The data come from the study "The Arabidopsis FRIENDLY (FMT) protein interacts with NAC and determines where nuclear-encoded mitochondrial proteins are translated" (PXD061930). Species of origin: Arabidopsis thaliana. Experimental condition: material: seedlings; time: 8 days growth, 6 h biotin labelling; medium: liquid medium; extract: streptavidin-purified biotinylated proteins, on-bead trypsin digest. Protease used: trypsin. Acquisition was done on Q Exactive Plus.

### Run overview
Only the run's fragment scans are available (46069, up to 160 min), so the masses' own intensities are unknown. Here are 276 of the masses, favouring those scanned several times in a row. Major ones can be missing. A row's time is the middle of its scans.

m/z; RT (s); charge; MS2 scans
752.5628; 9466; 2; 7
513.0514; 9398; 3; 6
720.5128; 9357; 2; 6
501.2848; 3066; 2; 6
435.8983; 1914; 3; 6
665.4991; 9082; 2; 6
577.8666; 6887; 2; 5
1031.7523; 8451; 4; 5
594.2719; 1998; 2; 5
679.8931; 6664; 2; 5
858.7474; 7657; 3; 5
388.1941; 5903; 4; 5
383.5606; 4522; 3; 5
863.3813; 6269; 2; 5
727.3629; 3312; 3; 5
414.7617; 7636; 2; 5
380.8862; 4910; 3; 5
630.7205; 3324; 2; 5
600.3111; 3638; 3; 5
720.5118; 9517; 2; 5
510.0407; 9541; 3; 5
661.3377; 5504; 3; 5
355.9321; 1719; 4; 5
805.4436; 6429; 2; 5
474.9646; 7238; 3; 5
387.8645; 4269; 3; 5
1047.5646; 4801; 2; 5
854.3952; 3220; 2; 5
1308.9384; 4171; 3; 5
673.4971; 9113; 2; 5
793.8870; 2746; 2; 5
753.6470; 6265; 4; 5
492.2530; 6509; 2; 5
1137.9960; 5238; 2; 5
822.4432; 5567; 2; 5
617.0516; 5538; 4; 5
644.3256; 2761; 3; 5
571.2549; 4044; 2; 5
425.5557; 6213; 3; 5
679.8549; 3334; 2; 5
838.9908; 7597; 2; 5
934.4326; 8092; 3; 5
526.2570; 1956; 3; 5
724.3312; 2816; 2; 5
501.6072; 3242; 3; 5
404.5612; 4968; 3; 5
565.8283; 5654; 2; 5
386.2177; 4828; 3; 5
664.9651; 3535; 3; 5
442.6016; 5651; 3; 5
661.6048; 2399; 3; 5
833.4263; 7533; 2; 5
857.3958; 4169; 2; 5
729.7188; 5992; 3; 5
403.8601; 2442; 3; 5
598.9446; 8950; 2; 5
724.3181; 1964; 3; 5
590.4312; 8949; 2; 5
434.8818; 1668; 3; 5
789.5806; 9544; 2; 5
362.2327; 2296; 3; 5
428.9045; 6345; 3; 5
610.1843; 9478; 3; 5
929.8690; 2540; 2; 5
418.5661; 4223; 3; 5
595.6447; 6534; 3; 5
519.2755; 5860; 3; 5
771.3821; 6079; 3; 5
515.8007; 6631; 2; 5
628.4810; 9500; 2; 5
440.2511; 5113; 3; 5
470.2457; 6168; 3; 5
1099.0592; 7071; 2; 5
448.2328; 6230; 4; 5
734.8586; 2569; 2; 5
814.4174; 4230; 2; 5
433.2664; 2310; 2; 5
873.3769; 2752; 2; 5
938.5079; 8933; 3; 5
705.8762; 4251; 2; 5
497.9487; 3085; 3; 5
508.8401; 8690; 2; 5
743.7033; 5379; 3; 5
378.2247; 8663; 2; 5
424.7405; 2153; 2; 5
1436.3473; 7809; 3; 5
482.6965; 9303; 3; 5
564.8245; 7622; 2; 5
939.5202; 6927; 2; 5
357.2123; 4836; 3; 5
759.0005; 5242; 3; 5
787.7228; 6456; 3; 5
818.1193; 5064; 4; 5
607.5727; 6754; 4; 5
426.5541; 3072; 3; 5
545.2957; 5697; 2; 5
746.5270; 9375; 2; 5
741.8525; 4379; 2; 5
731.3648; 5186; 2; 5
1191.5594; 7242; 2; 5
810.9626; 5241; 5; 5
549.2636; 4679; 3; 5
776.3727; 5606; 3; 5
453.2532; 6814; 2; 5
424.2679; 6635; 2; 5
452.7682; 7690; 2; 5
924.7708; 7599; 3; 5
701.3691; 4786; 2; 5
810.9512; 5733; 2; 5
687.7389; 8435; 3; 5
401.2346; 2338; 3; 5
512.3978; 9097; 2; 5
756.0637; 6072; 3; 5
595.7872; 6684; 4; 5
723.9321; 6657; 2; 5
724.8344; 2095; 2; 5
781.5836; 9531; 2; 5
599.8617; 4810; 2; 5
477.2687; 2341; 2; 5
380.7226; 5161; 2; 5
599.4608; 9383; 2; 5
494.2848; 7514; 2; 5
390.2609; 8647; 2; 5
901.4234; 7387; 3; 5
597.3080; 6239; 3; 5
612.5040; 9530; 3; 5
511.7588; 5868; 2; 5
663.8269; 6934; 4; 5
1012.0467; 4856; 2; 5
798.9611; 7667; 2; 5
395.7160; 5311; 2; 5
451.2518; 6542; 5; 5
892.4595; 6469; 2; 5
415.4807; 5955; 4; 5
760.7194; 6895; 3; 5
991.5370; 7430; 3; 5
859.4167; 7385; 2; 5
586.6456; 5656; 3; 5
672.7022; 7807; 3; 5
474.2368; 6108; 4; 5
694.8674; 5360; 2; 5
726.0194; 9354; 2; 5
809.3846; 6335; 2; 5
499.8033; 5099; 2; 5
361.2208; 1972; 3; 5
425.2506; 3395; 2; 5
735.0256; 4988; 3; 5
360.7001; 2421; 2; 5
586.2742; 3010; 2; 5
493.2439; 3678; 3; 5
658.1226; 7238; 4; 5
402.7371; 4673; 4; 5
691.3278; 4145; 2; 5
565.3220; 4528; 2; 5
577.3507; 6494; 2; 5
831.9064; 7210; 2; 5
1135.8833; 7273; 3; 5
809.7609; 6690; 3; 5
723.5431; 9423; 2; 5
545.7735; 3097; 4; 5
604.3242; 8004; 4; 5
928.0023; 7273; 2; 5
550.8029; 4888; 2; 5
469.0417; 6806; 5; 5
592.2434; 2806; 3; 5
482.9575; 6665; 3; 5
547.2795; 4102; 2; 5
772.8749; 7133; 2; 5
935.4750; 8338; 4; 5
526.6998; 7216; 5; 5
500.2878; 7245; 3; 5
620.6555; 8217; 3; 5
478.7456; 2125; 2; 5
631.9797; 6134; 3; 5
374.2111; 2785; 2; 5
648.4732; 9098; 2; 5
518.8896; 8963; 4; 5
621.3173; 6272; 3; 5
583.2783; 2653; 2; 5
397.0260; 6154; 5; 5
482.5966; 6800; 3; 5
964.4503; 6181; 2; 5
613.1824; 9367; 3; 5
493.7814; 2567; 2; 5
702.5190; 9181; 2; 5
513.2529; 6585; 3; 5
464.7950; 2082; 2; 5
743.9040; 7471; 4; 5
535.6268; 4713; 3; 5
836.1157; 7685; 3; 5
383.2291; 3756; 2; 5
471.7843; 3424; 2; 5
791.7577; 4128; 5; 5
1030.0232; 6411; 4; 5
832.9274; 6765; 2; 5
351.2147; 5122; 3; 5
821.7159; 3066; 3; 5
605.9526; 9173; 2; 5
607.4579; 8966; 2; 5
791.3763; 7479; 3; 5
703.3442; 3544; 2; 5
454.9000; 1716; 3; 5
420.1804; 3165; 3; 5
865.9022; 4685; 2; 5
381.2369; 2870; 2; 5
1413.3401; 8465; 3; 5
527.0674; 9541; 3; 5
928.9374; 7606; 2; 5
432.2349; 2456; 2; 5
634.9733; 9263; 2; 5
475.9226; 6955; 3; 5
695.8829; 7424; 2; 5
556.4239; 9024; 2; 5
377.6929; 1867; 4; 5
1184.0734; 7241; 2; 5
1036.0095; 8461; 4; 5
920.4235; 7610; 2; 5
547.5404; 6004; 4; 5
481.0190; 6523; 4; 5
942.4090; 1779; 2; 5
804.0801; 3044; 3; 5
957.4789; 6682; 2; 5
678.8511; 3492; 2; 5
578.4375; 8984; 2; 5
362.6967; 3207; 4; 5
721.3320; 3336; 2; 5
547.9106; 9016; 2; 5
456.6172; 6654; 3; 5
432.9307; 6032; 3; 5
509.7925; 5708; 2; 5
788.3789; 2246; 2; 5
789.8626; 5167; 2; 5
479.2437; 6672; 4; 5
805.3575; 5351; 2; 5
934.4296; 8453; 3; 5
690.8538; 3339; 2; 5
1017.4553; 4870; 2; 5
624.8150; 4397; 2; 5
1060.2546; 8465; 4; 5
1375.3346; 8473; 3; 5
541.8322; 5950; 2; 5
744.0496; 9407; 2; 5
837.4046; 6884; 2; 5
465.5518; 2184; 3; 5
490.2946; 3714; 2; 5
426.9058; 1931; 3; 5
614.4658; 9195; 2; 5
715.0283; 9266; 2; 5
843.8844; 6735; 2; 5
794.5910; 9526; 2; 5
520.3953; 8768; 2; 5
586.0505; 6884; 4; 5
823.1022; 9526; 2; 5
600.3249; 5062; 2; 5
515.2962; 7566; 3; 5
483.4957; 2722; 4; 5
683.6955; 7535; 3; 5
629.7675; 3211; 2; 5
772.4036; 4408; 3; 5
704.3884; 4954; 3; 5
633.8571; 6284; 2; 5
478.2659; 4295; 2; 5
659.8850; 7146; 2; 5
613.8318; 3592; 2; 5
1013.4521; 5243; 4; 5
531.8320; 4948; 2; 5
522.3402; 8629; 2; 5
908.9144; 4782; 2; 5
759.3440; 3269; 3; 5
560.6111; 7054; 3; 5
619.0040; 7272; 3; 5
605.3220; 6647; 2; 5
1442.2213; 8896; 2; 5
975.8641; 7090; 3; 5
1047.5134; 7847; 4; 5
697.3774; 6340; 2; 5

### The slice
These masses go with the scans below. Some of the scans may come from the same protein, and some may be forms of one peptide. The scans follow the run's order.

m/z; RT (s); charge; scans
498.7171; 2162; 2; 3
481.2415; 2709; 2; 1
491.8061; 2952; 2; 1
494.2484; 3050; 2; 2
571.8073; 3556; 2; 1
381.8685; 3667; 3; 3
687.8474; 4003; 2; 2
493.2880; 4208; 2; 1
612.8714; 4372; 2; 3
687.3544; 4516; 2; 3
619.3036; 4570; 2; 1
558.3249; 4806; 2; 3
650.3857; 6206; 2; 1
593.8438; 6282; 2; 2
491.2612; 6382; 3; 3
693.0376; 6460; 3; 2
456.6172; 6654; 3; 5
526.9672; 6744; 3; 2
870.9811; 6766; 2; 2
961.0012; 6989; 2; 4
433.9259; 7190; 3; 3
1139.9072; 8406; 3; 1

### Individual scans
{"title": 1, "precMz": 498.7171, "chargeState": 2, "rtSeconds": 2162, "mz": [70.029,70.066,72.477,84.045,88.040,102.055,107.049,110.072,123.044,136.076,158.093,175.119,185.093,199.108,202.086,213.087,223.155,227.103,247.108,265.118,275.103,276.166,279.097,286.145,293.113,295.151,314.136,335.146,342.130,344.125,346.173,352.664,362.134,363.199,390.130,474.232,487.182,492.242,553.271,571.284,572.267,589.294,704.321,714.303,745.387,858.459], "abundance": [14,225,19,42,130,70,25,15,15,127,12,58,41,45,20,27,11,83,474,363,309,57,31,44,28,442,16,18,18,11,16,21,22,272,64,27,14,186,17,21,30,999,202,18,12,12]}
Fragment matches:
175.119	y1 +R
276.166	y2 +T
363.199	y3 +S
492.242	y4 +E
589.294	y5 +P
295.151	y5^2
704.321	y6 +D
352.664	y6^2
293.113	b2 +EY
158.093	y1-NH3
346.173	y3-NH3
474.232	y4-H2O
571.284	y5-H2O
572.267	y5-NH3
286.145	y5-H2O^2
275.103	b2-H2O
390.130	b3-H2O
487.182	b4-H2O
102.055	a1
265.118	a2
185.093	internal DP-CO
199.108	internal PE-CO
213.087	internal DP
227.103	internal PE
279.097	internal YD
314.136	internal PES
342.130	internal DPE
70.066	immonium P
84.045	immonium E-H2O
88.040	immonium D
136.076	immonium Y
Best hit: EYDPESTR - 0.99

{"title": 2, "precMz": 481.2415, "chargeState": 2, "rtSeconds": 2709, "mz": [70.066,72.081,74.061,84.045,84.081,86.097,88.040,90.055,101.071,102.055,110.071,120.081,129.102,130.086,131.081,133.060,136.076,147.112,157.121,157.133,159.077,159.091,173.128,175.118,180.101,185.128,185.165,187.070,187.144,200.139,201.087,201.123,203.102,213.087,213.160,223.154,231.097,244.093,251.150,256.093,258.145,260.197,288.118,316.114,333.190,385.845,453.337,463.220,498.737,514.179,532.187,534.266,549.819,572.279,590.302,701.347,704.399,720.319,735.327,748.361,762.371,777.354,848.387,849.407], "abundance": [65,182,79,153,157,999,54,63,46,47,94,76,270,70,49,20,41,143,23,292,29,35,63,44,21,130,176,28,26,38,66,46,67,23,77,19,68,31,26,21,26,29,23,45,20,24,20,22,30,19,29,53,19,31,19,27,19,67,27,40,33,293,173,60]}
Fragment matches:
147.112	y1 +K
333.190	y2 +W
534.266	y5 +GSG
777.354	y8 +GGE
848.387	y9 +A
185.128	b2 +LA
129.102	y1-H2O
130.086	y1-NH3
157.133	a2
159.077	internal GE-CO
187.070	internal GE
244.093	internal GGE
84.045	immonium E-H2O
84.081	immonium K-NH3
86.097	immonium L/I
102.055	immonium E
159.091	immonium W
Best hit: LAGGEGSGWK - 0.99

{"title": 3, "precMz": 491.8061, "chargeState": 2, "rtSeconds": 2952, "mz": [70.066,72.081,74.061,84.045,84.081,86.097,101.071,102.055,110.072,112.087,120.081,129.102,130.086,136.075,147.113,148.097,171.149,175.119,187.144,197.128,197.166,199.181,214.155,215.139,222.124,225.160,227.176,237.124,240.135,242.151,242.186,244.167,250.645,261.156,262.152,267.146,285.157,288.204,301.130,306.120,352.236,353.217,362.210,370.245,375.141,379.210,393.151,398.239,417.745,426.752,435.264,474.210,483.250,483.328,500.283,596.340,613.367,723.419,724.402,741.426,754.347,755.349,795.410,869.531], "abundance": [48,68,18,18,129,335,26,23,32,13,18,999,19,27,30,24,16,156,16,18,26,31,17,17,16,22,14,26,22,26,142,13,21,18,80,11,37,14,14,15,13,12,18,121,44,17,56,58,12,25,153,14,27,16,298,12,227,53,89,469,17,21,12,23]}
Fragment matches:
175.119	y1 +R
500.283	y4 +PLD
250.645	y4^2
613.367	y5 +L
741.426	y6 +Q
435.264	y7^2 +K
242.186	b2 +IK
370.245	b3 +Q
483.328	b4 +L
596.340	y5-NH3
723.419	y6-H2O
724.402	y6-NH3
362.210	y6-H2O^2
426.752	y7-NH3^2
225.160	b2-NH3
352.236	b3-H2O
353.217	b3-NH3
214.155	internal QL-CO
242.151	internal QL
70.066	immonium P
84.045	immonium Q-NH3
84.081	immonium K-NH3
86.097	immonium L/I
101.071	immonium Q
112.087	immonium R-NH3
Best hit: IKQLPLDR - 0.99

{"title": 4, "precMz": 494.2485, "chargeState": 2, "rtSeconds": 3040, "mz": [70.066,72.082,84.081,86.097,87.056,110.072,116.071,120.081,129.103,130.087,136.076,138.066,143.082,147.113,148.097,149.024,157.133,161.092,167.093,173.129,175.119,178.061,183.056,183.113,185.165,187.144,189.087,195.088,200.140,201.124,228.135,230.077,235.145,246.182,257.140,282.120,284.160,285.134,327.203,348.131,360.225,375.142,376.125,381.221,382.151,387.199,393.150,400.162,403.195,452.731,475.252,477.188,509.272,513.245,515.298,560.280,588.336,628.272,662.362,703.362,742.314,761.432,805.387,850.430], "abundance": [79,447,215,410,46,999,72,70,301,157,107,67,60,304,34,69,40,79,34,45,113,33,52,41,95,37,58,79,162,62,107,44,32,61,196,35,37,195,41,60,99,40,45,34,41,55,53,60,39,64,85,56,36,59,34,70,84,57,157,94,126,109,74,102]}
Fragment matches:
147.113	y1 +K
246.182	y2 +V
360.225	y3 +N
475.252	y4 +N[+0.9840]
588.336	y5 +L
703.362	y6 +D
850.430	y7 +F
285.134	b2 +HF
400.162	b3 +D
513.245	b4 +L
628.272	b5 +N[+0.9840]
742.314	b6 +N
129.103	y1-H2O
130.087	y1-NH3
382.151	b3-H2O
257.140	a2
230.077	internal N[+0.9840]N
72.082	immonium V
84.081	immonium K-NH3
86.097	immonium L/I
87.056	immonium N
110.072	immonium H
120.081	immonium F
Best hit: HFDLN[+0.9840]NVK - 0.98

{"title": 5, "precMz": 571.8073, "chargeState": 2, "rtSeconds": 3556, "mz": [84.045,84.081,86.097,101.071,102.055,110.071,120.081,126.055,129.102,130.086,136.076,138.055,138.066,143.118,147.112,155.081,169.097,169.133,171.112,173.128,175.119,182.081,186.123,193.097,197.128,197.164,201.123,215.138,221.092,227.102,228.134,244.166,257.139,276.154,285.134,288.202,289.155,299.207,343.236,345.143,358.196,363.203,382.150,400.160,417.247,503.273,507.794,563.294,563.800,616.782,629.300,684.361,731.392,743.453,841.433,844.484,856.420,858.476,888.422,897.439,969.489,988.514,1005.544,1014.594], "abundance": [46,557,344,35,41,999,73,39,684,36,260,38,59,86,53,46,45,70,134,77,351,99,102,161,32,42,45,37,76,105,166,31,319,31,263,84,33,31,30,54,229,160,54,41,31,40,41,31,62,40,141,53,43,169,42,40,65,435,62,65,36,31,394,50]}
Compared with scan 4, this peptide measures about 155.12 Da heavier. The peaks in common include scan 4's b2 and b3. Shifted by that mass: that scan's y5 to 743.453 (y6 here), y6 to 858.476 (y7 here), y7 to 1005.544 (y8 here).
Fragment matches:
175.119	y1 +R
743.453	y6
858.476	y7 +D
1005.544	y8 +F
503.273	y8^2
285.134	b2 +HF
400.160	b3 +D
988.514	y8-NH3
382.150	b3-H2O
257.139	a2
563.294	precursor-NH3^2
228.134	internal LN
84.081	immonium K-NH3
86.097	immonium L/I
110.071	immonium H
120.081	immonium F
Best hit: HFDLNNVKR - 0.90

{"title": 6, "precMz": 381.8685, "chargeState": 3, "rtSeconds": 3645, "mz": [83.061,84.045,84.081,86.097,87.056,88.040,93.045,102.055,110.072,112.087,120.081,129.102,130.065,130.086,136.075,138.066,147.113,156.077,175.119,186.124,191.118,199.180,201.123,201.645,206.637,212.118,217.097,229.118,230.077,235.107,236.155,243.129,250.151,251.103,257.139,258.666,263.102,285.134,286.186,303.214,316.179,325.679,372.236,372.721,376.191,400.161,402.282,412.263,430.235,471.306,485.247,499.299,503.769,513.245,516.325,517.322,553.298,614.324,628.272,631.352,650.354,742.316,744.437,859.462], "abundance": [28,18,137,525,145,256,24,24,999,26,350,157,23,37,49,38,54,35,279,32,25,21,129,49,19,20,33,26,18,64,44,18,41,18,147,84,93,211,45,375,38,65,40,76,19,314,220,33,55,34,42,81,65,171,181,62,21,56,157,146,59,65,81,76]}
Against scan 5, the neutral mass is about 0.98 Da heavier. Recurring here: that scan's b2, b3 and y1. Moved by the same mass, divided by the ion's charge: that scan's y6 to 744.437, y7 to 859.462, y8^2 to 503.769.
Fragment matches:
175.119	y1 +R
303.214	y2 +K
402.282	y3 +V
201.645	y3^2
516.325	y4 +N
258.666	y4^2
631.352	y5 +N[+0.9840]
316.179	y5^2
744.437	y6 +L
372.721	y6^2
859.462	y7 +D
430.235	y7^2
503.769	y8^2 +F
285.134	b2 +HF
400.161	b3 +D
513.245	b4 +L
628.272	b5 +N[+0.9840]
742.316	b6 +N
485.247	b8^2 +VK
286.186	y2-NH3
499.299	y4-NH3
250.151	y4-NH3^2
614.324	y5-NH3
257.139	a2
376.191	precursor-NH3^3
201.123	internal DL-CO
229.118	internal DL
230.077	internal N[+0.9840]N
235.107	internal FD-CO
263.102	internal FD
84.081	immonium K-NH3
86.097	immonium L/I
87.056	immonium N
88.040	immonium D
110.072	immonium H
112.087	immonium R-NH3
120.081	immonium F
Best hit: HFDLN[+0.9840]NVKR - 0.99

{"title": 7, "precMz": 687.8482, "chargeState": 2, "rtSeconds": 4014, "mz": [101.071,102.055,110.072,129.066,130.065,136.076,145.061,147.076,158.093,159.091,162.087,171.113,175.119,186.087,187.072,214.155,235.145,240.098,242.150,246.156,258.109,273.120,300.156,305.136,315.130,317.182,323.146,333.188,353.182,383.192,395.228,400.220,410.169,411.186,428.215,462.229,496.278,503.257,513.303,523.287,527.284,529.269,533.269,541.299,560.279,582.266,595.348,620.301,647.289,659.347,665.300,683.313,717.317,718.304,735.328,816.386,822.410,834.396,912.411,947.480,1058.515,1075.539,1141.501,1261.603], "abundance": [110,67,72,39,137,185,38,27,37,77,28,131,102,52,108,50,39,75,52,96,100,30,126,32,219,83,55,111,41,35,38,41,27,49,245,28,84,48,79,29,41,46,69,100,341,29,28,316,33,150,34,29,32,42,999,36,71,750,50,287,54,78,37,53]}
Fragment matches:
175.119	y1 +R
333.188	y3 +GT
462.229	y4 +E
533.269	y5 +A
620.301	y6 +S
735.328	y7 +N[+0.9840]
834.396	y8 +V
947.480	y9 +L
1075.539	y10 +Q
1261.603	y12 +GE
171.113	b2 +LG
300.156	b3 +E
428.215	b4 +Q
541.299	b5 +L
158.093	y1-NH3
717.317	y7-H2O
718.304	y7-NH3
816.386	y8-H2O
1058.515	y10-NH3
529.269	y10-H2O^2
411.186	b4-NH3
523.287	b5-H2O
400.220	a4
513.303	a5
187.072	internal GE
214.155	internal QL-CO
240.098	internal EQ-H2O
242.150	internal QL
258.109	internal EQ
315.130	internal GEQ
101.071	immonium Q
102.055	immonium E
Best hit: LGEQLVN[+0.9840]SAEGTR - 0.99

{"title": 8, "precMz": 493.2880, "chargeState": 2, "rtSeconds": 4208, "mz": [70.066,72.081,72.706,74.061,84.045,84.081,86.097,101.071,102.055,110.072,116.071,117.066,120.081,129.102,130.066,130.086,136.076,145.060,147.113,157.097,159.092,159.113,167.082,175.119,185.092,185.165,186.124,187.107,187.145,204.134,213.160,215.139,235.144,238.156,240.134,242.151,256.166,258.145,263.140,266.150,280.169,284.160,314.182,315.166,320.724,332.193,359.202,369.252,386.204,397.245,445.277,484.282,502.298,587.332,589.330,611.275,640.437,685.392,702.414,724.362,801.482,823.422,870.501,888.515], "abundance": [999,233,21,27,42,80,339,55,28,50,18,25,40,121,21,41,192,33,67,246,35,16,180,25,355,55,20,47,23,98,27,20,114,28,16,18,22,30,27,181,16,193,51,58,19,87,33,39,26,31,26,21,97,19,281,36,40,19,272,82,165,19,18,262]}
Fragment matches:
147.113	y1 +K
204.134	y2 +G
332.193	y3 +Q
445.277	y4 +L
502.298	y5 +G
589.330	y6 +S
702.414	y7 +L
801.482	y8 +V
888.515	y9 +S
185.092	b2 +PS
284.160	b3 +V
397.245	b4 +L
484.282	b5 +S
129.102	y1-H2O
130.086	y1-NH3
186.124	y2-H2O
187.107	y2-NH3
314.182	y3-H2O
315.166	y3-NH3
685.392	y7-NH3
870.501	y9-H2O
167.082	b2-H2O
266.150	b3-H2O
157.097	a2
256.166	a3
369.252	a4
117.066	internal SG-CO
145.060	internal SG
185.165	internal VL-CO
213.160	internal VL
240.134	internal LSG-H2O
242.151	internal LQ
258.145	internal LSG
386.204	internal SGLQ
70.066	immonium P
72.081	immonium V
84.045	immonium Q-NH3
84.081	immonium K-NH3
86.097	immonium L/I
101.071	immonium Q
Best hit: PSVLSGLQGK - 0.99

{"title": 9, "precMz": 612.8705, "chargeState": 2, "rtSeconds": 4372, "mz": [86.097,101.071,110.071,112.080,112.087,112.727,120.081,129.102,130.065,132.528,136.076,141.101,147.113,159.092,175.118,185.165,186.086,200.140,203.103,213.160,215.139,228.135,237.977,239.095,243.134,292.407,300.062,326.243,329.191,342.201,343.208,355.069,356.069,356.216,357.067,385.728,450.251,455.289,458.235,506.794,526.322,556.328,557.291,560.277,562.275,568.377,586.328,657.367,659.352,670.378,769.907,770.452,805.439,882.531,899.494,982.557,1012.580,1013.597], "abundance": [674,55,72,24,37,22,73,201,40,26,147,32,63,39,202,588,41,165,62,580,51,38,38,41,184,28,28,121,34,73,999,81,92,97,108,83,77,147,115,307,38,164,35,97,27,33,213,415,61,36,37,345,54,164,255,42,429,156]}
Fragment matches:
175.118	y1 +R
343.208	y3 +PA
458.235	y4 +D
586.328	y5 +K
657.367	y6 +A
329.191	y6^2
770.452	y7 +L
385.728	y7^2
899.494	y8 +E
450.251	y8^2
1012.580	y9 +L
506.794	y9^2
556.328	y10^2 +V
213.160	b2 +IV
326.243	b3 +L
455.289	b4 +E
568.377	b5 +L
882.531	b8 +AKD
185.165	a2
200.140	internal AK
215.139	internal LE-CO
243.134	internal LE
342.201	internal VLE
356.216	internal LEL
86.097	immonium L/I
112.087	immonium R-NH3
Best hit: IVLELAKDPAR - 0.99

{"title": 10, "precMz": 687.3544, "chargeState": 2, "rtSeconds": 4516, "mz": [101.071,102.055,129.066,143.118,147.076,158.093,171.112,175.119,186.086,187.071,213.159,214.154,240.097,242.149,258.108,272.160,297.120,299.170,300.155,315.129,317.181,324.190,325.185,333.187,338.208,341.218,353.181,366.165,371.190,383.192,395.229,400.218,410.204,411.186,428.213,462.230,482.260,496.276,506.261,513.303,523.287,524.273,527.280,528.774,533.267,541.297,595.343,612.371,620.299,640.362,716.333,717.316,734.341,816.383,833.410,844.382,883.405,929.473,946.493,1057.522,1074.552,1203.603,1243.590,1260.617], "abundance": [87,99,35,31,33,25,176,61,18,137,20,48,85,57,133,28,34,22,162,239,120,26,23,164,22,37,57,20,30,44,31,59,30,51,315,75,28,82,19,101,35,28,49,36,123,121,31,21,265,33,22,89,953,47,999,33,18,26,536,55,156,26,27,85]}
Relative to scan 7, this peptide measures about 0.99 Da lighter. The peaks in common include that scan's b3, b4, b5, y1, y3, y4, y5 and y6. Shifted by that mass: scan 7's y7 to 734.341, y8 to 833.410, y9 to 946.493, y10 to 1074.552, y12 to 1260.617.
Fragment matches:
175.119	y1 +R
333.187	y3 +GT
462.230	y4 +E
533.267	y5 +A
620.299	y6 +S
734.341	y7 +N
833.410	y8 +V
946.493	y9 +L
1074.552	y10 +Q
1203.603	y11 +E
1260.617	y12 +G
171.112	b2 +LG
300.155	b3 +E
428.213	b4 +Q
541.297	b5 +L
640.362	b6 +V
158.093	y1-NH3
716.333	y7-H2O
717.316	y7-NH3
816.383	y8-NH3
929.473	y9-NH3
1057.522	y10-NH3
528.774	y10-H2O^2
1243.590	y12-NH3
410.204	b4-H2O
411.186	b4-NH3
523.287	b5-H2O
524.273	b5-NH3
143.118	a2
272.160	a3
400.218	a4
513.303	a5
612.371	a6
187.071	internal GE
213.159	internal LV
214.154	internal QL-CO
240.097	internal EQ-H2O
242.149	internal QL
258.108	internal EQ
297.120	internal GEQ-H2O
315.129	internal GEQ
341.218	internal QLV
353.181	internal EQL-H2O
371.190	internal EQL
101.071	immonium Q
102.055	immonium E
Best hit: LGEQLVNSAEGTR - 0.99

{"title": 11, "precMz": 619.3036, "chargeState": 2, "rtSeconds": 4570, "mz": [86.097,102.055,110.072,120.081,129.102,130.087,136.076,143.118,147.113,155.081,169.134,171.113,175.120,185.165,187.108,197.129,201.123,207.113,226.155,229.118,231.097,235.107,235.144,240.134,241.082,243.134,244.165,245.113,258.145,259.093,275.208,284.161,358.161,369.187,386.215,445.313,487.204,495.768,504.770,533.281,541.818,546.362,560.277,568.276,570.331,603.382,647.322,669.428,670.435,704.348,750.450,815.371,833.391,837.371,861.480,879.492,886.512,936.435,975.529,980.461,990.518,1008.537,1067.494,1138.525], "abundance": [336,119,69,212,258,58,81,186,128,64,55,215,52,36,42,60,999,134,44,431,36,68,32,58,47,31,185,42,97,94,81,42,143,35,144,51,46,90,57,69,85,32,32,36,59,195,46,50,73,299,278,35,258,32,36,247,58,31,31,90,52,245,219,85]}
Fragment matches:
175.120	y1 +R
386.215	y3 +PN
533.281	y4 +F
647.322	y5 +N
704.348	y6 +G
833.391	y7 +E
980.461	y8 +F
1067.494	y9 +S
1138.525	y10 +A
171.113	b2 +VA
258.145	b3 +S
369.187	y3-NH3
815.371	y7-H2O
240.134	b3-H2O
143.118	a2
102.055	immonium E
120.081	immonium F
Best hit: VASFEGNFPNR - 0.99

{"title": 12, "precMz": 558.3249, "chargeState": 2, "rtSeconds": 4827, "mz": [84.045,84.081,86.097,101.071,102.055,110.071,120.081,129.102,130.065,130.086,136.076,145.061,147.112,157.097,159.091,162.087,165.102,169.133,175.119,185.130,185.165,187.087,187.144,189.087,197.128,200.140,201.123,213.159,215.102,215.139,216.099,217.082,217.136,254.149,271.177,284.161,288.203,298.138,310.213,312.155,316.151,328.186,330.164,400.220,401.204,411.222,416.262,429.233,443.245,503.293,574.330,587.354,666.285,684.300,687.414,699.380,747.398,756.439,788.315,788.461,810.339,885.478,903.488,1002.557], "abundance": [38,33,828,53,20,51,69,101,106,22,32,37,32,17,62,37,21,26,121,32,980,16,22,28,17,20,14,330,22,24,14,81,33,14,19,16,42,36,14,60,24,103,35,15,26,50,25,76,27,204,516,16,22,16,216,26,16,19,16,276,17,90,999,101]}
Fragment matches:
175.119	y1 +R
288.203	y2 +I
416.262	y3 +Q
503.293	y4 +S
574.330	y5 +A
687.414	y6 +L
788.461	y7 +T
903.488	y8 +D
1002.557	y9 +V
213.159	b2 +LV
328.186	b3 +D
429.233	b4 +T
271.177	y2-NH3
885.478	y8-H2O
443.245	y8-H2O^2
411.222	b4-H2O
185.165	a2
185.130	internal LA
187.144	internal TL-CO
189.087	internal DT-CO
197.128	internal TL-H2O
215.102	internal VD
215.139	internal TL
216.099	internal SQ
217.082	internal DT
298.138	internal VDT-H2O
312.155	internal DTL-H2O
316.151	internal VDT
330.164	internal DTL
400.220	internal LASQ
401.204	internal DTLA
84.045	immonium Q-NH3
86.097	immonium L/I
101.071	immonium Q
Best hit: LVDTLASQIR - 0.99

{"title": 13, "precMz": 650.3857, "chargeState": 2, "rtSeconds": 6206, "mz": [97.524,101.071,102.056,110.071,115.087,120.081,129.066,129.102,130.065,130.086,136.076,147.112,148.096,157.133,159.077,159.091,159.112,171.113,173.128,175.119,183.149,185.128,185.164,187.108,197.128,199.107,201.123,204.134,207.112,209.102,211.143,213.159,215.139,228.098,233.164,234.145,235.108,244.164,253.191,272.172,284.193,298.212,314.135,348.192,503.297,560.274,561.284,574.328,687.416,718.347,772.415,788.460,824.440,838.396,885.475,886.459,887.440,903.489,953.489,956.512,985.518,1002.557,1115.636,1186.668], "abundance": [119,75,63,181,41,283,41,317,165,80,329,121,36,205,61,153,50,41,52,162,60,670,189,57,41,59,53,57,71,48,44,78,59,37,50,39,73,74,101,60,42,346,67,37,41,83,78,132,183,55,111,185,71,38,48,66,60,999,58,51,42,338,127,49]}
Compared with scan 12, the neutral mass is about 184.12 Da heavier. The peaks in common include scan 12's y1, y4, y5, y6, y7, y8 and y9.
Fragment matches:
175.119	y1 +R
503.297	y4 +SQI
574.328	y5 +A
687.416	y6 +L
788.460	y7 +T
903.489	y8 +D
1002.557	y9 +V
1115.636	y10 +L
1186.668	y11 +A
185.128	b2 +IA
298.212	b3 +L
885.475	y8-H2O
886.459	y8-NH3
985.518	y9-NH3
157.133	a2
159.077	internal AS
185.164	internal LV-CO
197.128	internal TL-H2O
213.159	internal LV
215.139	internal TL
101.071	immonium Q
Best hit: IALVDTLASQIR - 0.99

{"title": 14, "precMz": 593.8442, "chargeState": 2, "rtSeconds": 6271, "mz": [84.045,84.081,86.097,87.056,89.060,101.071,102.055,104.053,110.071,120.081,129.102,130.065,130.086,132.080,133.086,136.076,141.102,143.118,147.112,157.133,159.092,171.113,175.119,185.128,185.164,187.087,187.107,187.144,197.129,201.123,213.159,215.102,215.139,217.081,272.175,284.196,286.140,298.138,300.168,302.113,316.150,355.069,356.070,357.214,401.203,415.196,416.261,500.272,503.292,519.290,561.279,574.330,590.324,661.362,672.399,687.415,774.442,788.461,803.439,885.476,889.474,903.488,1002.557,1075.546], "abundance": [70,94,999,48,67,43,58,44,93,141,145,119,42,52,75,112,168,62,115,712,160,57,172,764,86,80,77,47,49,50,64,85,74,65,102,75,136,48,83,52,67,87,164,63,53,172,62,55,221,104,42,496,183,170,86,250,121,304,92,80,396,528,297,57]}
Compared with scan 12, this peptide measures about 71.04 Da heavier. The peaks in common include scan 12's y1, y3, y4, y5, y6, y7, y8 and y9. Moved by the same mass: scan 12's b2 to 284.196 (b3 here), b4 to 500.272 (b5 here).
Fragment matches:
175.119	y1 +R
416.261	y3 +QI
503.292	y4 +S
574.330	y5 +A
687.415	y6 +L
788.461	y7 +T
903.488	y8 +D
1002.557	y9 +V
185.128	b2 +AL
284.196	b3 +V
500.272	b5 +DT
885.476	y8-H2O
157.133	a2
185.164	internal LV-CO
187.107	internal VD-CO
187.144	internal TL-CO
197.129	internal TL-H2O
213.159	internal LV
215.102	internal VD
215.139	internal TL
217.081	internal DT
298.138	internal VDT-H2O
316.150	internal VDT
401.203	internal DTLA
84.045	immonium Q-NH3
86.097	immonium L/I
101.071	immonium Q
Best hit: ALVDTLASQIR - 0.99

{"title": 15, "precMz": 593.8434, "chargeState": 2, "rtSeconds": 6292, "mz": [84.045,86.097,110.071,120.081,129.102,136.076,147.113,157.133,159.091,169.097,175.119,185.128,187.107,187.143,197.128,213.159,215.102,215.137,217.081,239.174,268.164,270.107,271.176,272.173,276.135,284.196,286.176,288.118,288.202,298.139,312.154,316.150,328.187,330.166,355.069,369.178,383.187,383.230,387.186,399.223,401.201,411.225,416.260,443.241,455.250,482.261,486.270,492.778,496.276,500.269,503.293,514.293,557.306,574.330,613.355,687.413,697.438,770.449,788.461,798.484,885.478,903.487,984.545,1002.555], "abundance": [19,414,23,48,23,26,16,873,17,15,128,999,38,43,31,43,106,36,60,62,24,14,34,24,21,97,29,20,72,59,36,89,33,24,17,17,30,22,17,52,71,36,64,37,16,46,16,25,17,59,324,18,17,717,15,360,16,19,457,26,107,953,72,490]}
The same precursor as scan 14 and at about the same time. Shared peaks include scan 14's y1, y3, y4, y5, y6, y7, y8 and y9.
Fragment matches:
175.119	y1 +R
288.202	y2 +I
416.260	y3 +Q
503.293	y4 +S
574.330	y5 +A
687.413	y6 +L
788.461	y7 +T
903.487	y8 +D
1002.555	y9 +V
185.128	b2 +AL
284.196	b3 +V
399.223	b4 +D
500.269	b5 +T
613.355	b6 +L
271.176	y2-NH3
486.270	y4-NH3
557.306	y5-NH3
770.449	y7-H2O
885.478	y8-H2O
443.241	y8-H2O^2
984.545	y9-H2O
492.778	y9-H2O^2
482.261	b5-H2O
157.133	a2
187.107	internal VD-CO
187.143	internal TL-CO
197.128	internal TL-H2O
213.159	internal LV
215.102	internal VD
215.137	internal TL
217.081	internal DT
268.164	internal TLA-H2O
286.176	internal TLA
298.139	internal VDT-H2O
312.154	internal DTL-H2O
316.150	internal VDT
328.187	internal LVD
330.166	internal DTL
401.201	internal DTLA
84.045	immonium Q-NH3
86.097	immonium L/I
Best hit: ALVDTLASQIR - 0.99

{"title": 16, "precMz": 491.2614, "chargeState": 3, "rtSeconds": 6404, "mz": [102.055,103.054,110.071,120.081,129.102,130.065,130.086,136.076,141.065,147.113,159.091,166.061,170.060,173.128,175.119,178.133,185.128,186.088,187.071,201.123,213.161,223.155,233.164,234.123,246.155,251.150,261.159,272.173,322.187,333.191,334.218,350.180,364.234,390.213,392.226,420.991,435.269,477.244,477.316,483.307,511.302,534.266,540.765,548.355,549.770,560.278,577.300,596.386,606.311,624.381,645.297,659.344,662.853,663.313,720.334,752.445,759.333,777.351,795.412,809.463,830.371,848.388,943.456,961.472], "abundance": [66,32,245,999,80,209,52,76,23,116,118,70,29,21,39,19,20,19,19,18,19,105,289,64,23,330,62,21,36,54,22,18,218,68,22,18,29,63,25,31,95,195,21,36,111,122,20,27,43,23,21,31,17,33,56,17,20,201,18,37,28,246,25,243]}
Relative to scan 2, the neutral mass is about 510.29 Da heavier. Recurring here: scan 2's y1, y2, y5, y8 and y9.
Fragment matches:
147.113	y1 +K
333.191	y2 +W
390.213	y3 +G
477.244	y4 +S
534.266	y5 +G
663.313	y6 +E
720.334	y7 +G
777.351	y8 +G
848.388	y9 +A
961.472	y10 +L
549.770	y11^2 +H
606.311	y12^2 +L
662.853	y13^2 +L
261.159	b2 +FL
511.302	b4 +LH
624.381	b5 +L
752.445	b7 +AG
809.463	b8 +G
129.102	y1-H2O
130.086	y1-NH3
645.297	y6-H2O
759.333	y8-H2O
830.371	y9-H2O
943.456	y10-H2O
540.765	y11-H2O^2
233.164	a2
483.307	a4
596.386	a5
185.128	internal LA
186.088	internal AGG
187.071	internal GE
223.155	internal LH-CO
251.150	internal LH
322.187	internal HLA
364.234	internal LLH
435.269	internal LHLA
477.316	internal LLHL
102.055	immonium E
110.071	immonium H
120.081	immonium F
159.091	immonium W
Best hit: FLLHLAGGEGSGWK - 0.99

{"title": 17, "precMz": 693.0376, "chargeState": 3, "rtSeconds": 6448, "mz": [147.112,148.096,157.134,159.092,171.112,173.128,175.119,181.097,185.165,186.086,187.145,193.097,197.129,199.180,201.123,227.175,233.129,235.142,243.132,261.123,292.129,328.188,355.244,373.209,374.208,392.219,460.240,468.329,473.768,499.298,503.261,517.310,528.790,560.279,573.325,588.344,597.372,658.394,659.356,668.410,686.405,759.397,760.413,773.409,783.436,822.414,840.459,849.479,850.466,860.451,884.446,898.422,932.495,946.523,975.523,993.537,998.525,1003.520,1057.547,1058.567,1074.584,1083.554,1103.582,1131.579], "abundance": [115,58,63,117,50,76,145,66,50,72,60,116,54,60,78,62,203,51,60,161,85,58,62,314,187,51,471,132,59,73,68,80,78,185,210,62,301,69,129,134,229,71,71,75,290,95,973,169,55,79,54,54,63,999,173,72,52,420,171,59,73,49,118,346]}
Fragment matches:
147.112	y1 +K
373.209	y3 +PE
460.240	y4 +S
573.325	y5 +I
686.405	y6 +L
849.479	y7 +Y
946.523	y8 +P
473.768	y8^2
1074.584	y9 +Q
355.244	b3 +RVV
468.329	b4 +L
597.372	b5 +E
668.410	b6 +A
783.436	b7 +D
392.219	b7^2
840.459	b8 +G
1003.520	b9 +Y
1131.579	b10 +Q
1057.547	y9-NH3
528.790	y9-H2O^2
975.523	a9
1103.582	a10
173.128	internal IS-CO
199.180	internal LI-CO
201.123	internal IS
227.175	internal LI
233.129	internal PY-CO
243.132	internal LE
261.123	internal PY
292.129	internal YQ
374.208	internal PYL
Best hit: RVVLEADGYQPYLISPEK - 0.99

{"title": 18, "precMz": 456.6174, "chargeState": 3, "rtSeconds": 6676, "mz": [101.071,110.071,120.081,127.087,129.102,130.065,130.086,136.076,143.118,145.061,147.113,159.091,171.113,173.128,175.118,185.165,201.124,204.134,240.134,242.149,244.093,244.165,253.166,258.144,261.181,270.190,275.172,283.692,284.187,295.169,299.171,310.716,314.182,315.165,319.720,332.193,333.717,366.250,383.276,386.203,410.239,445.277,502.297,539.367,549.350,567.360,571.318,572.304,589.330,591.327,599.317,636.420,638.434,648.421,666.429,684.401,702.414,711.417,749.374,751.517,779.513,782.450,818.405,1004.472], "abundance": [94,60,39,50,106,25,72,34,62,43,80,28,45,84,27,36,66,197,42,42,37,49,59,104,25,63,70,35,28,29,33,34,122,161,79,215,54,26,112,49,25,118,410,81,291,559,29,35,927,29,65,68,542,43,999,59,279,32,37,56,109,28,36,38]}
Relative to scan 8, this peptide measures about 382.27 Da heavier. The peaks in common include scan 8's y1, y2, y3, y4, y5, y6 and y7. Moved by the same mass: scan 8's b2 to 567.360 (b5 here), b3 to 666.429 (b6 here), b4 to 779.513 (b7 here).
Fragment matches:
147.113	y1 +K
204.134	y2 +G
332.193	y3 +Q
445.277	y4 +L
502.297	y5 +G
589.330	y6 +S
295.169	y6^2
702.414	y7 +L
270.190	b2 +LR
383.276	b3 +L
567.360	b5 +PS
284.187	b5^2
666.429	b6 +V
333.717	b6^2
779.513	b7 +L
129.102	y1-H2O
130.086	y1-NH3
314.182	y3-H2O
315.165	y3-NH3
571.318	y6-H2O
572.304	y6-NH3
684.401	y7-H2O
253.166	b2-NH3
127.087	b2-NH3^2
366.250	b3-NH3
549.350	b5-H2O
648.421	b6-H2O
539.367	a5
638.434	a6
751.517	a7
143.118	internal GL-CO
145.061	internal SG
171.113	internal GL
173.128	internal LS-CO
201.124	internal LS
240.134	internal LSG-H2O
242.149	internal LQ
258.144	internal LSG
299.171	internal GLQ
386.203	internal SGLQ
101.071	immonium Q
Best hit: LRLPSVLSGLQGK - 0.99

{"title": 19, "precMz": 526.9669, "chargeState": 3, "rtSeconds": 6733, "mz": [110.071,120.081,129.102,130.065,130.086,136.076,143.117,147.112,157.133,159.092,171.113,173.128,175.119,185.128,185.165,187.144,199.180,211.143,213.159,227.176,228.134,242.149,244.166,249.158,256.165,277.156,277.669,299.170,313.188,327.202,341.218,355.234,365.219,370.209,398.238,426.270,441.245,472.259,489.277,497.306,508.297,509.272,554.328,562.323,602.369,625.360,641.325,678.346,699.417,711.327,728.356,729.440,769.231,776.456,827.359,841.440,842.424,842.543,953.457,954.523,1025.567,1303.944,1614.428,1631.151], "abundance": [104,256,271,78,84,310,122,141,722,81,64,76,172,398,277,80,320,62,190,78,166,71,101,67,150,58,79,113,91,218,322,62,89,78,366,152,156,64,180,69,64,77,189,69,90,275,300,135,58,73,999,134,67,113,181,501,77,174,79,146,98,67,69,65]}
Fragment matches:
147.112	y1 +K
244.166	y2 +P
341.218	y3 +P
171.113	y3^2
398.238	y4 +G
641.325	y6 +N[+0.9840]Q
728.356	y7 +S
841.440	y8 +L
954.523	y9 +L
1025.567	y10 +A
185.128	b2 +AL
256.165	b3 +A
327.202	b4 +A
426.270	b5 +V
554.328	b6 +Q
625.360	b7 +A
129.102	y1-H2O
130.086	y1-NH3
509.272	y5-NH3
711.327	y7-NH3
157.133	a2
199.180	internal LL-CO
227.176	internal LL
228.134	internal VQ
242.149	internal AAV
299.170	internal AVQ
313.188	internal QAL
355.234	internal LAAV
370.209	internal AAVQ
Best hit: ALAAVQALLSN[+0.9840]QGPPK - 0.85; ALAAVQALLSNQ[+0.9840]GPPK - 0.15
Too few site-determining ions to place the modification firmly.

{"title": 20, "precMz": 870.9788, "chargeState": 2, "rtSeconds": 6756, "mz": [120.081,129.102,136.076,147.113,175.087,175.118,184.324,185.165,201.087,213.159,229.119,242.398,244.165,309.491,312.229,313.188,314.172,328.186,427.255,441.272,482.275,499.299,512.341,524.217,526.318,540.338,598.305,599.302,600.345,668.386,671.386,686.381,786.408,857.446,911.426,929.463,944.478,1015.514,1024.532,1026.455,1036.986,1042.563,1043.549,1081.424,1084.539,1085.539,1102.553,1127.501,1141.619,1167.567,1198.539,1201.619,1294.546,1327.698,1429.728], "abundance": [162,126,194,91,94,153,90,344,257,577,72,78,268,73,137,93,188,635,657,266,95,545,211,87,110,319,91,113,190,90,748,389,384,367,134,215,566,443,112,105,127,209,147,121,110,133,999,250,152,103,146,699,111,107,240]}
Fragment matches:
175.118	y1 +R
499.299	y5
600.345	y6 +T
671.386	y7 +A
786.408	y8 +N[+0.9840]
857.446	y9 +A
944.478	y10 +S
1015.514	y11 +A
1102.553	y12 +S
1201.619	y13 +V
1429.728	y15 +DI
213.159	b2 +VL
312.229	b3 +V
427.255	b4 +D
540.338	b5 +I
1141.619	b12
482.275	y5-NH3
1084.539	y12-H2O
185.165	a2
512.341	a5
229.119	internal DI
328.186	internal LVD
441.272	internal LVDI
1085.539	y12-H2O iso1
Best hit: VLVDIVSASAN[+0.9840]ATPGLGR - 0.99

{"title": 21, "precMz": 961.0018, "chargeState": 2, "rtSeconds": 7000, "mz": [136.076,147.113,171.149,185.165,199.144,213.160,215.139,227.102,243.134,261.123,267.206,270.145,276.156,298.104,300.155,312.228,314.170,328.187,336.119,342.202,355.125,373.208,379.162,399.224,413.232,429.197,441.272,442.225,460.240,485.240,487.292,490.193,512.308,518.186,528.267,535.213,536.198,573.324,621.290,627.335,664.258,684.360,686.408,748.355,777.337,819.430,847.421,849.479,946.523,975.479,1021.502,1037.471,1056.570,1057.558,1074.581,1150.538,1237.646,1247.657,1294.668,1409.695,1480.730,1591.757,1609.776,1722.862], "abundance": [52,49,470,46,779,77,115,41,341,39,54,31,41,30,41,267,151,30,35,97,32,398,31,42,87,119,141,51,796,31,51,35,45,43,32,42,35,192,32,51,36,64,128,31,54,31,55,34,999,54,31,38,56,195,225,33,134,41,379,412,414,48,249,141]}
Compared with scan 17, this peptide measures about 156.10 Da lighter. Recurring here: that scan's y1, y3, y4, y5, y6, y7, y8 and y9. Shifted by that mass: that scan's b3 to 199.144 (b2 here), b4 to 312.228 (b3 here), b5 to 441.272 (b4 here), b6 to 512.308 (b5 here), b7 to 627.335 (b6 here).
Fragment matches:
147.113	y1 +K
276.156	y2 +E
373.208	y3 +P
460.240	y4 +S
573.324	y5 +I
686.408	y6 +L
849.479	y7 +Y
946.523	y8 +P
1074.581	y9 +Q
1237.646	y10 +Y
1294.668	y11 +G
1409.695	y12 +D
1480.730	y13 +A
1609.776	y14 +E
1722.862	y15 +L
199.144	b2 +VV
312.228	b3 +L
441.272	b4 +E
512.308	b5 +A
627.335	b6 +D
684.360	b7 +G
847.421	b8 +Y
975.479	b9 +Q
442.225	y4-H2O
1056.570	y9-H2O
1057.558	y9-NH3
1591.757	y14-H2O
171.149	a2
185.165	internal VL-CO
213.160	internal VL
215.139	internal LE-CO
227.102	internal PE
243.134	internal LE
261.123	internal PY
314.170	internal LEA
336.119	internal DGY
342.202	internal VLE
429.197	internal LEAD
487.292	internal PYLI
136.076	immonium Y
Best hit: VVLEADGYQPYLISPEK - 0.99

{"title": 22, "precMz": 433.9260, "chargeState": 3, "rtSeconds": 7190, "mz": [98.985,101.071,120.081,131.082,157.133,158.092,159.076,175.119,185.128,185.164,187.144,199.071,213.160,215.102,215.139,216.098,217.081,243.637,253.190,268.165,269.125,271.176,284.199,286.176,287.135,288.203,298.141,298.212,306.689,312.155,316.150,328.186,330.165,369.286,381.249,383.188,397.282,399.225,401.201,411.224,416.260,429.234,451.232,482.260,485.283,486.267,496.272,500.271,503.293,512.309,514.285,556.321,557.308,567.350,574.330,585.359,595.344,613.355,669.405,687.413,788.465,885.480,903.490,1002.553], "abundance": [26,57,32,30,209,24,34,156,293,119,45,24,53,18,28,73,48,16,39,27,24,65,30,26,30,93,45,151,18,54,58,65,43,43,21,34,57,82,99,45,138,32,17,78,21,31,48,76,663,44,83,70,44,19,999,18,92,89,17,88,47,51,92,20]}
Same neutral mass as scan 13, at another charge, but 16 min later. Recurring here: scan 13's b3, y1, y4, y5, y6, y7, y8 and y9.
Fragment matches:
175.119	y1 +R
288.203	y2 +I
416.260	y3 +Q
503.293	y4 +S
574.330	y5 +A
687.413	y6 +L
788.465	y7 +T
903.490	y8 +D
1002.553	y9 +V
185.128	b2 +IA
298.212	b3 +L
397.282	b4 +V
512.309	b5 +D
613.355	b6 +T
158.092	y1-NH3
271.176	y2-NH3
485.283	y4-H2O
486.267	y4-NH3
243.637	y4-NH3^2
556.321	y5-H2O
557.308	y5-NH3
669.405	y6-H2O
885.480	y8-H2O
595.344	b6-H2O
157.133	a2
369.286	a4
585.359	a6
131.082	internal AS-CO
159.076	internal AS
185.164	internal LV-CO
187.144	internal TL-CO
199.071	internal DT-H2O
213.160	internal LV
215.102	internal VD
215.139	internal TL
216.098	internal SQ
217.081	internal DT
268.165	internal TLA-H2O
269.125	internal ASQ-H2O
284.199	internal ALV
286.176	internal TLA
287.135	internal ASQ
298.141	internal VDT-H2O
312.155	internal DTL-H2O
316.150	internal VDT
328.186	internal LVD
330.165	internal DTL
399.225	internal ALVD
401.201	internal DTLA
429.234	internal LVDT
101.071	immonium Q
Best hit: IALVDTLASQIR - 0.99

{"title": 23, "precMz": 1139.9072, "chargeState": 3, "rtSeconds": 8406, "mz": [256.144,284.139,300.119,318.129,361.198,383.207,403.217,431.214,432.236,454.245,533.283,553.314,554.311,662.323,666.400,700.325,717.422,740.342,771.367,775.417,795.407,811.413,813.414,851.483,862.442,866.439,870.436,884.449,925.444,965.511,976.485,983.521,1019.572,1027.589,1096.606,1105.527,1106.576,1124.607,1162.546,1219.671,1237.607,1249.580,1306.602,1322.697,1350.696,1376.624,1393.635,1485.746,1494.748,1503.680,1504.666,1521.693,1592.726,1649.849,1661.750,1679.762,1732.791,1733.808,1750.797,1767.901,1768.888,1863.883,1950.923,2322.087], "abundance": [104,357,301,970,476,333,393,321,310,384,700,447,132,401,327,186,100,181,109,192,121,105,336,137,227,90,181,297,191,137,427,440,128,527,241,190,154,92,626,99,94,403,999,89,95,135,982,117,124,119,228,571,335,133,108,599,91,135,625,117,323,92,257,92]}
Fragment matches:
361.198	y2 +WR
432.236	y3 +A
533.283	y4 +T
662.323	y5 +E
775.417	y6 +L
862.442	y7 +S
976.485	y8 +N
1105.527	y9 +E
1162.546	y10 +G
1249.580	y11 +S
1306.602	y12 +G
1393.635	y13 +S
1521.693	y14 +Q
1592.726	y15 +A
1679.762	y16 +S
1750.797	y17 +A
1863.883	y18 +I
1950.923	y19 +S
2322.087	y23
318.129	b3 +TTD
431.214	b4 +I
813.414	b7 +PWV
884.449	b8 +A
983.521	b9 +V
1096.606	b10 +I
1503.680	y14-H2O
1504.666	y14-NH3
1661.750	y16-H2O
1732.791	y17-H2O
1485.746	y29-NH3^2
300.119	b3-H2O
795.407	b7-H2O
866.439	b8-H2O
965.511	b9-H2O
1350.696	b13-H2O
403.217	a4
256.144	internal PW-CO
284.139	internal PW
383.207	internal PWV
454.245	internal PWVA
553.314	internal PWVAV
666.400	internal PWVAVI
1733.808	y17-H2O iso1
Best hit: TTDIPWVAVIGQSVSIASAQSGSGENSLETAWR - 0.99

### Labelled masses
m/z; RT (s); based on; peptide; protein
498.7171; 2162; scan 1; EYDPESTR; DRP2A (or a close relative)
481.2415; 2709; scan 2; LAGGEGSGWK; DRP2A (or a close relative)
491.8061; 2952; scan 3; IKQLPLDR; DRP2A
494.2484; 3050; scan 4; HFDLN[+0.9840]NVK; DRP2A (or a close relative)
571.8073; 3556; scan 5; HFDLNNVKR; DRP2A (or a close relative)
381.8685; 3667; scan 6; HFDLN[+0.9840]NVKR; DRP2A (or a close relative)
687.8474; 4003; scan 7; LGEQLVN[+0.9840]SAEGTR; DRP2A
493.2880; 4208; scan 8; PSVLSGLQGK; DRP2A
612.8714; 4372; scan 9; IVLELAKDPAR; DRP2A
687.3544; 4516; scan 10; LGEQLVNSAEGTR; DRP2A
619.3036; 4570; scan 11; VASFEGNFPNR; DRP2A (or a close relative)
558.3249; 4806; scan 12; LVDTLASQIR; DRP2A (or a close relative)
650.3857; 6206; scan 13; IALVDTLASQIR; DRP2A (or a close relative)
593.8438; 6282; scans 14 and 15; ALVDTLASQIR; DRP2A (or a close relative)
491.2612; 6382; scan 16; FLLHLAGGEGSGWK; DRP2A (or a close relative)
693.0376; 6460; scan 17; RVVLEADGYQPYLISPEK; DRP2A
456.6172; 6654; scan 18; LRLPSVLSGLQGK; DRP2A
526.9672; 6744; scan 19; ALAAVQALLSN[+0.9840]QGPPK (site uncertain); DRP2A
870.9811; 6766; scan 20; VLVDIVSASAN[+0.9840]ATPGLGR; DRP2A (or a close relative)
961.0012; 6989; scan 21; VVLEADGYQPYLISPEK; DRP2A
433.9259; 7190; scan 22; IALVDTLASQIR; DRP2A (or a close relative)
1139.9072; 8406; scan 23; TTDIPWVAVIGQSVSIASAQSGSGENSLETAWR; DRP2A

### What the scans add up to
- Scans 1, 2, 3, 4, 5, 6, 7, 8, 9, 10, 11, 12, 13, 14, 15, 16, 17, 18, 19, 20, 21, 22 and 23: 19 peptides of Dynamin-2A (DRP2A, Q9SE83). These scans cover residues 191-198, 215-263, 284-295, 300-312, 323-335, 349-362, 364-408, 416-426 and 435-452 of its 914 residues. 10 of the peptides could also come from a close relative.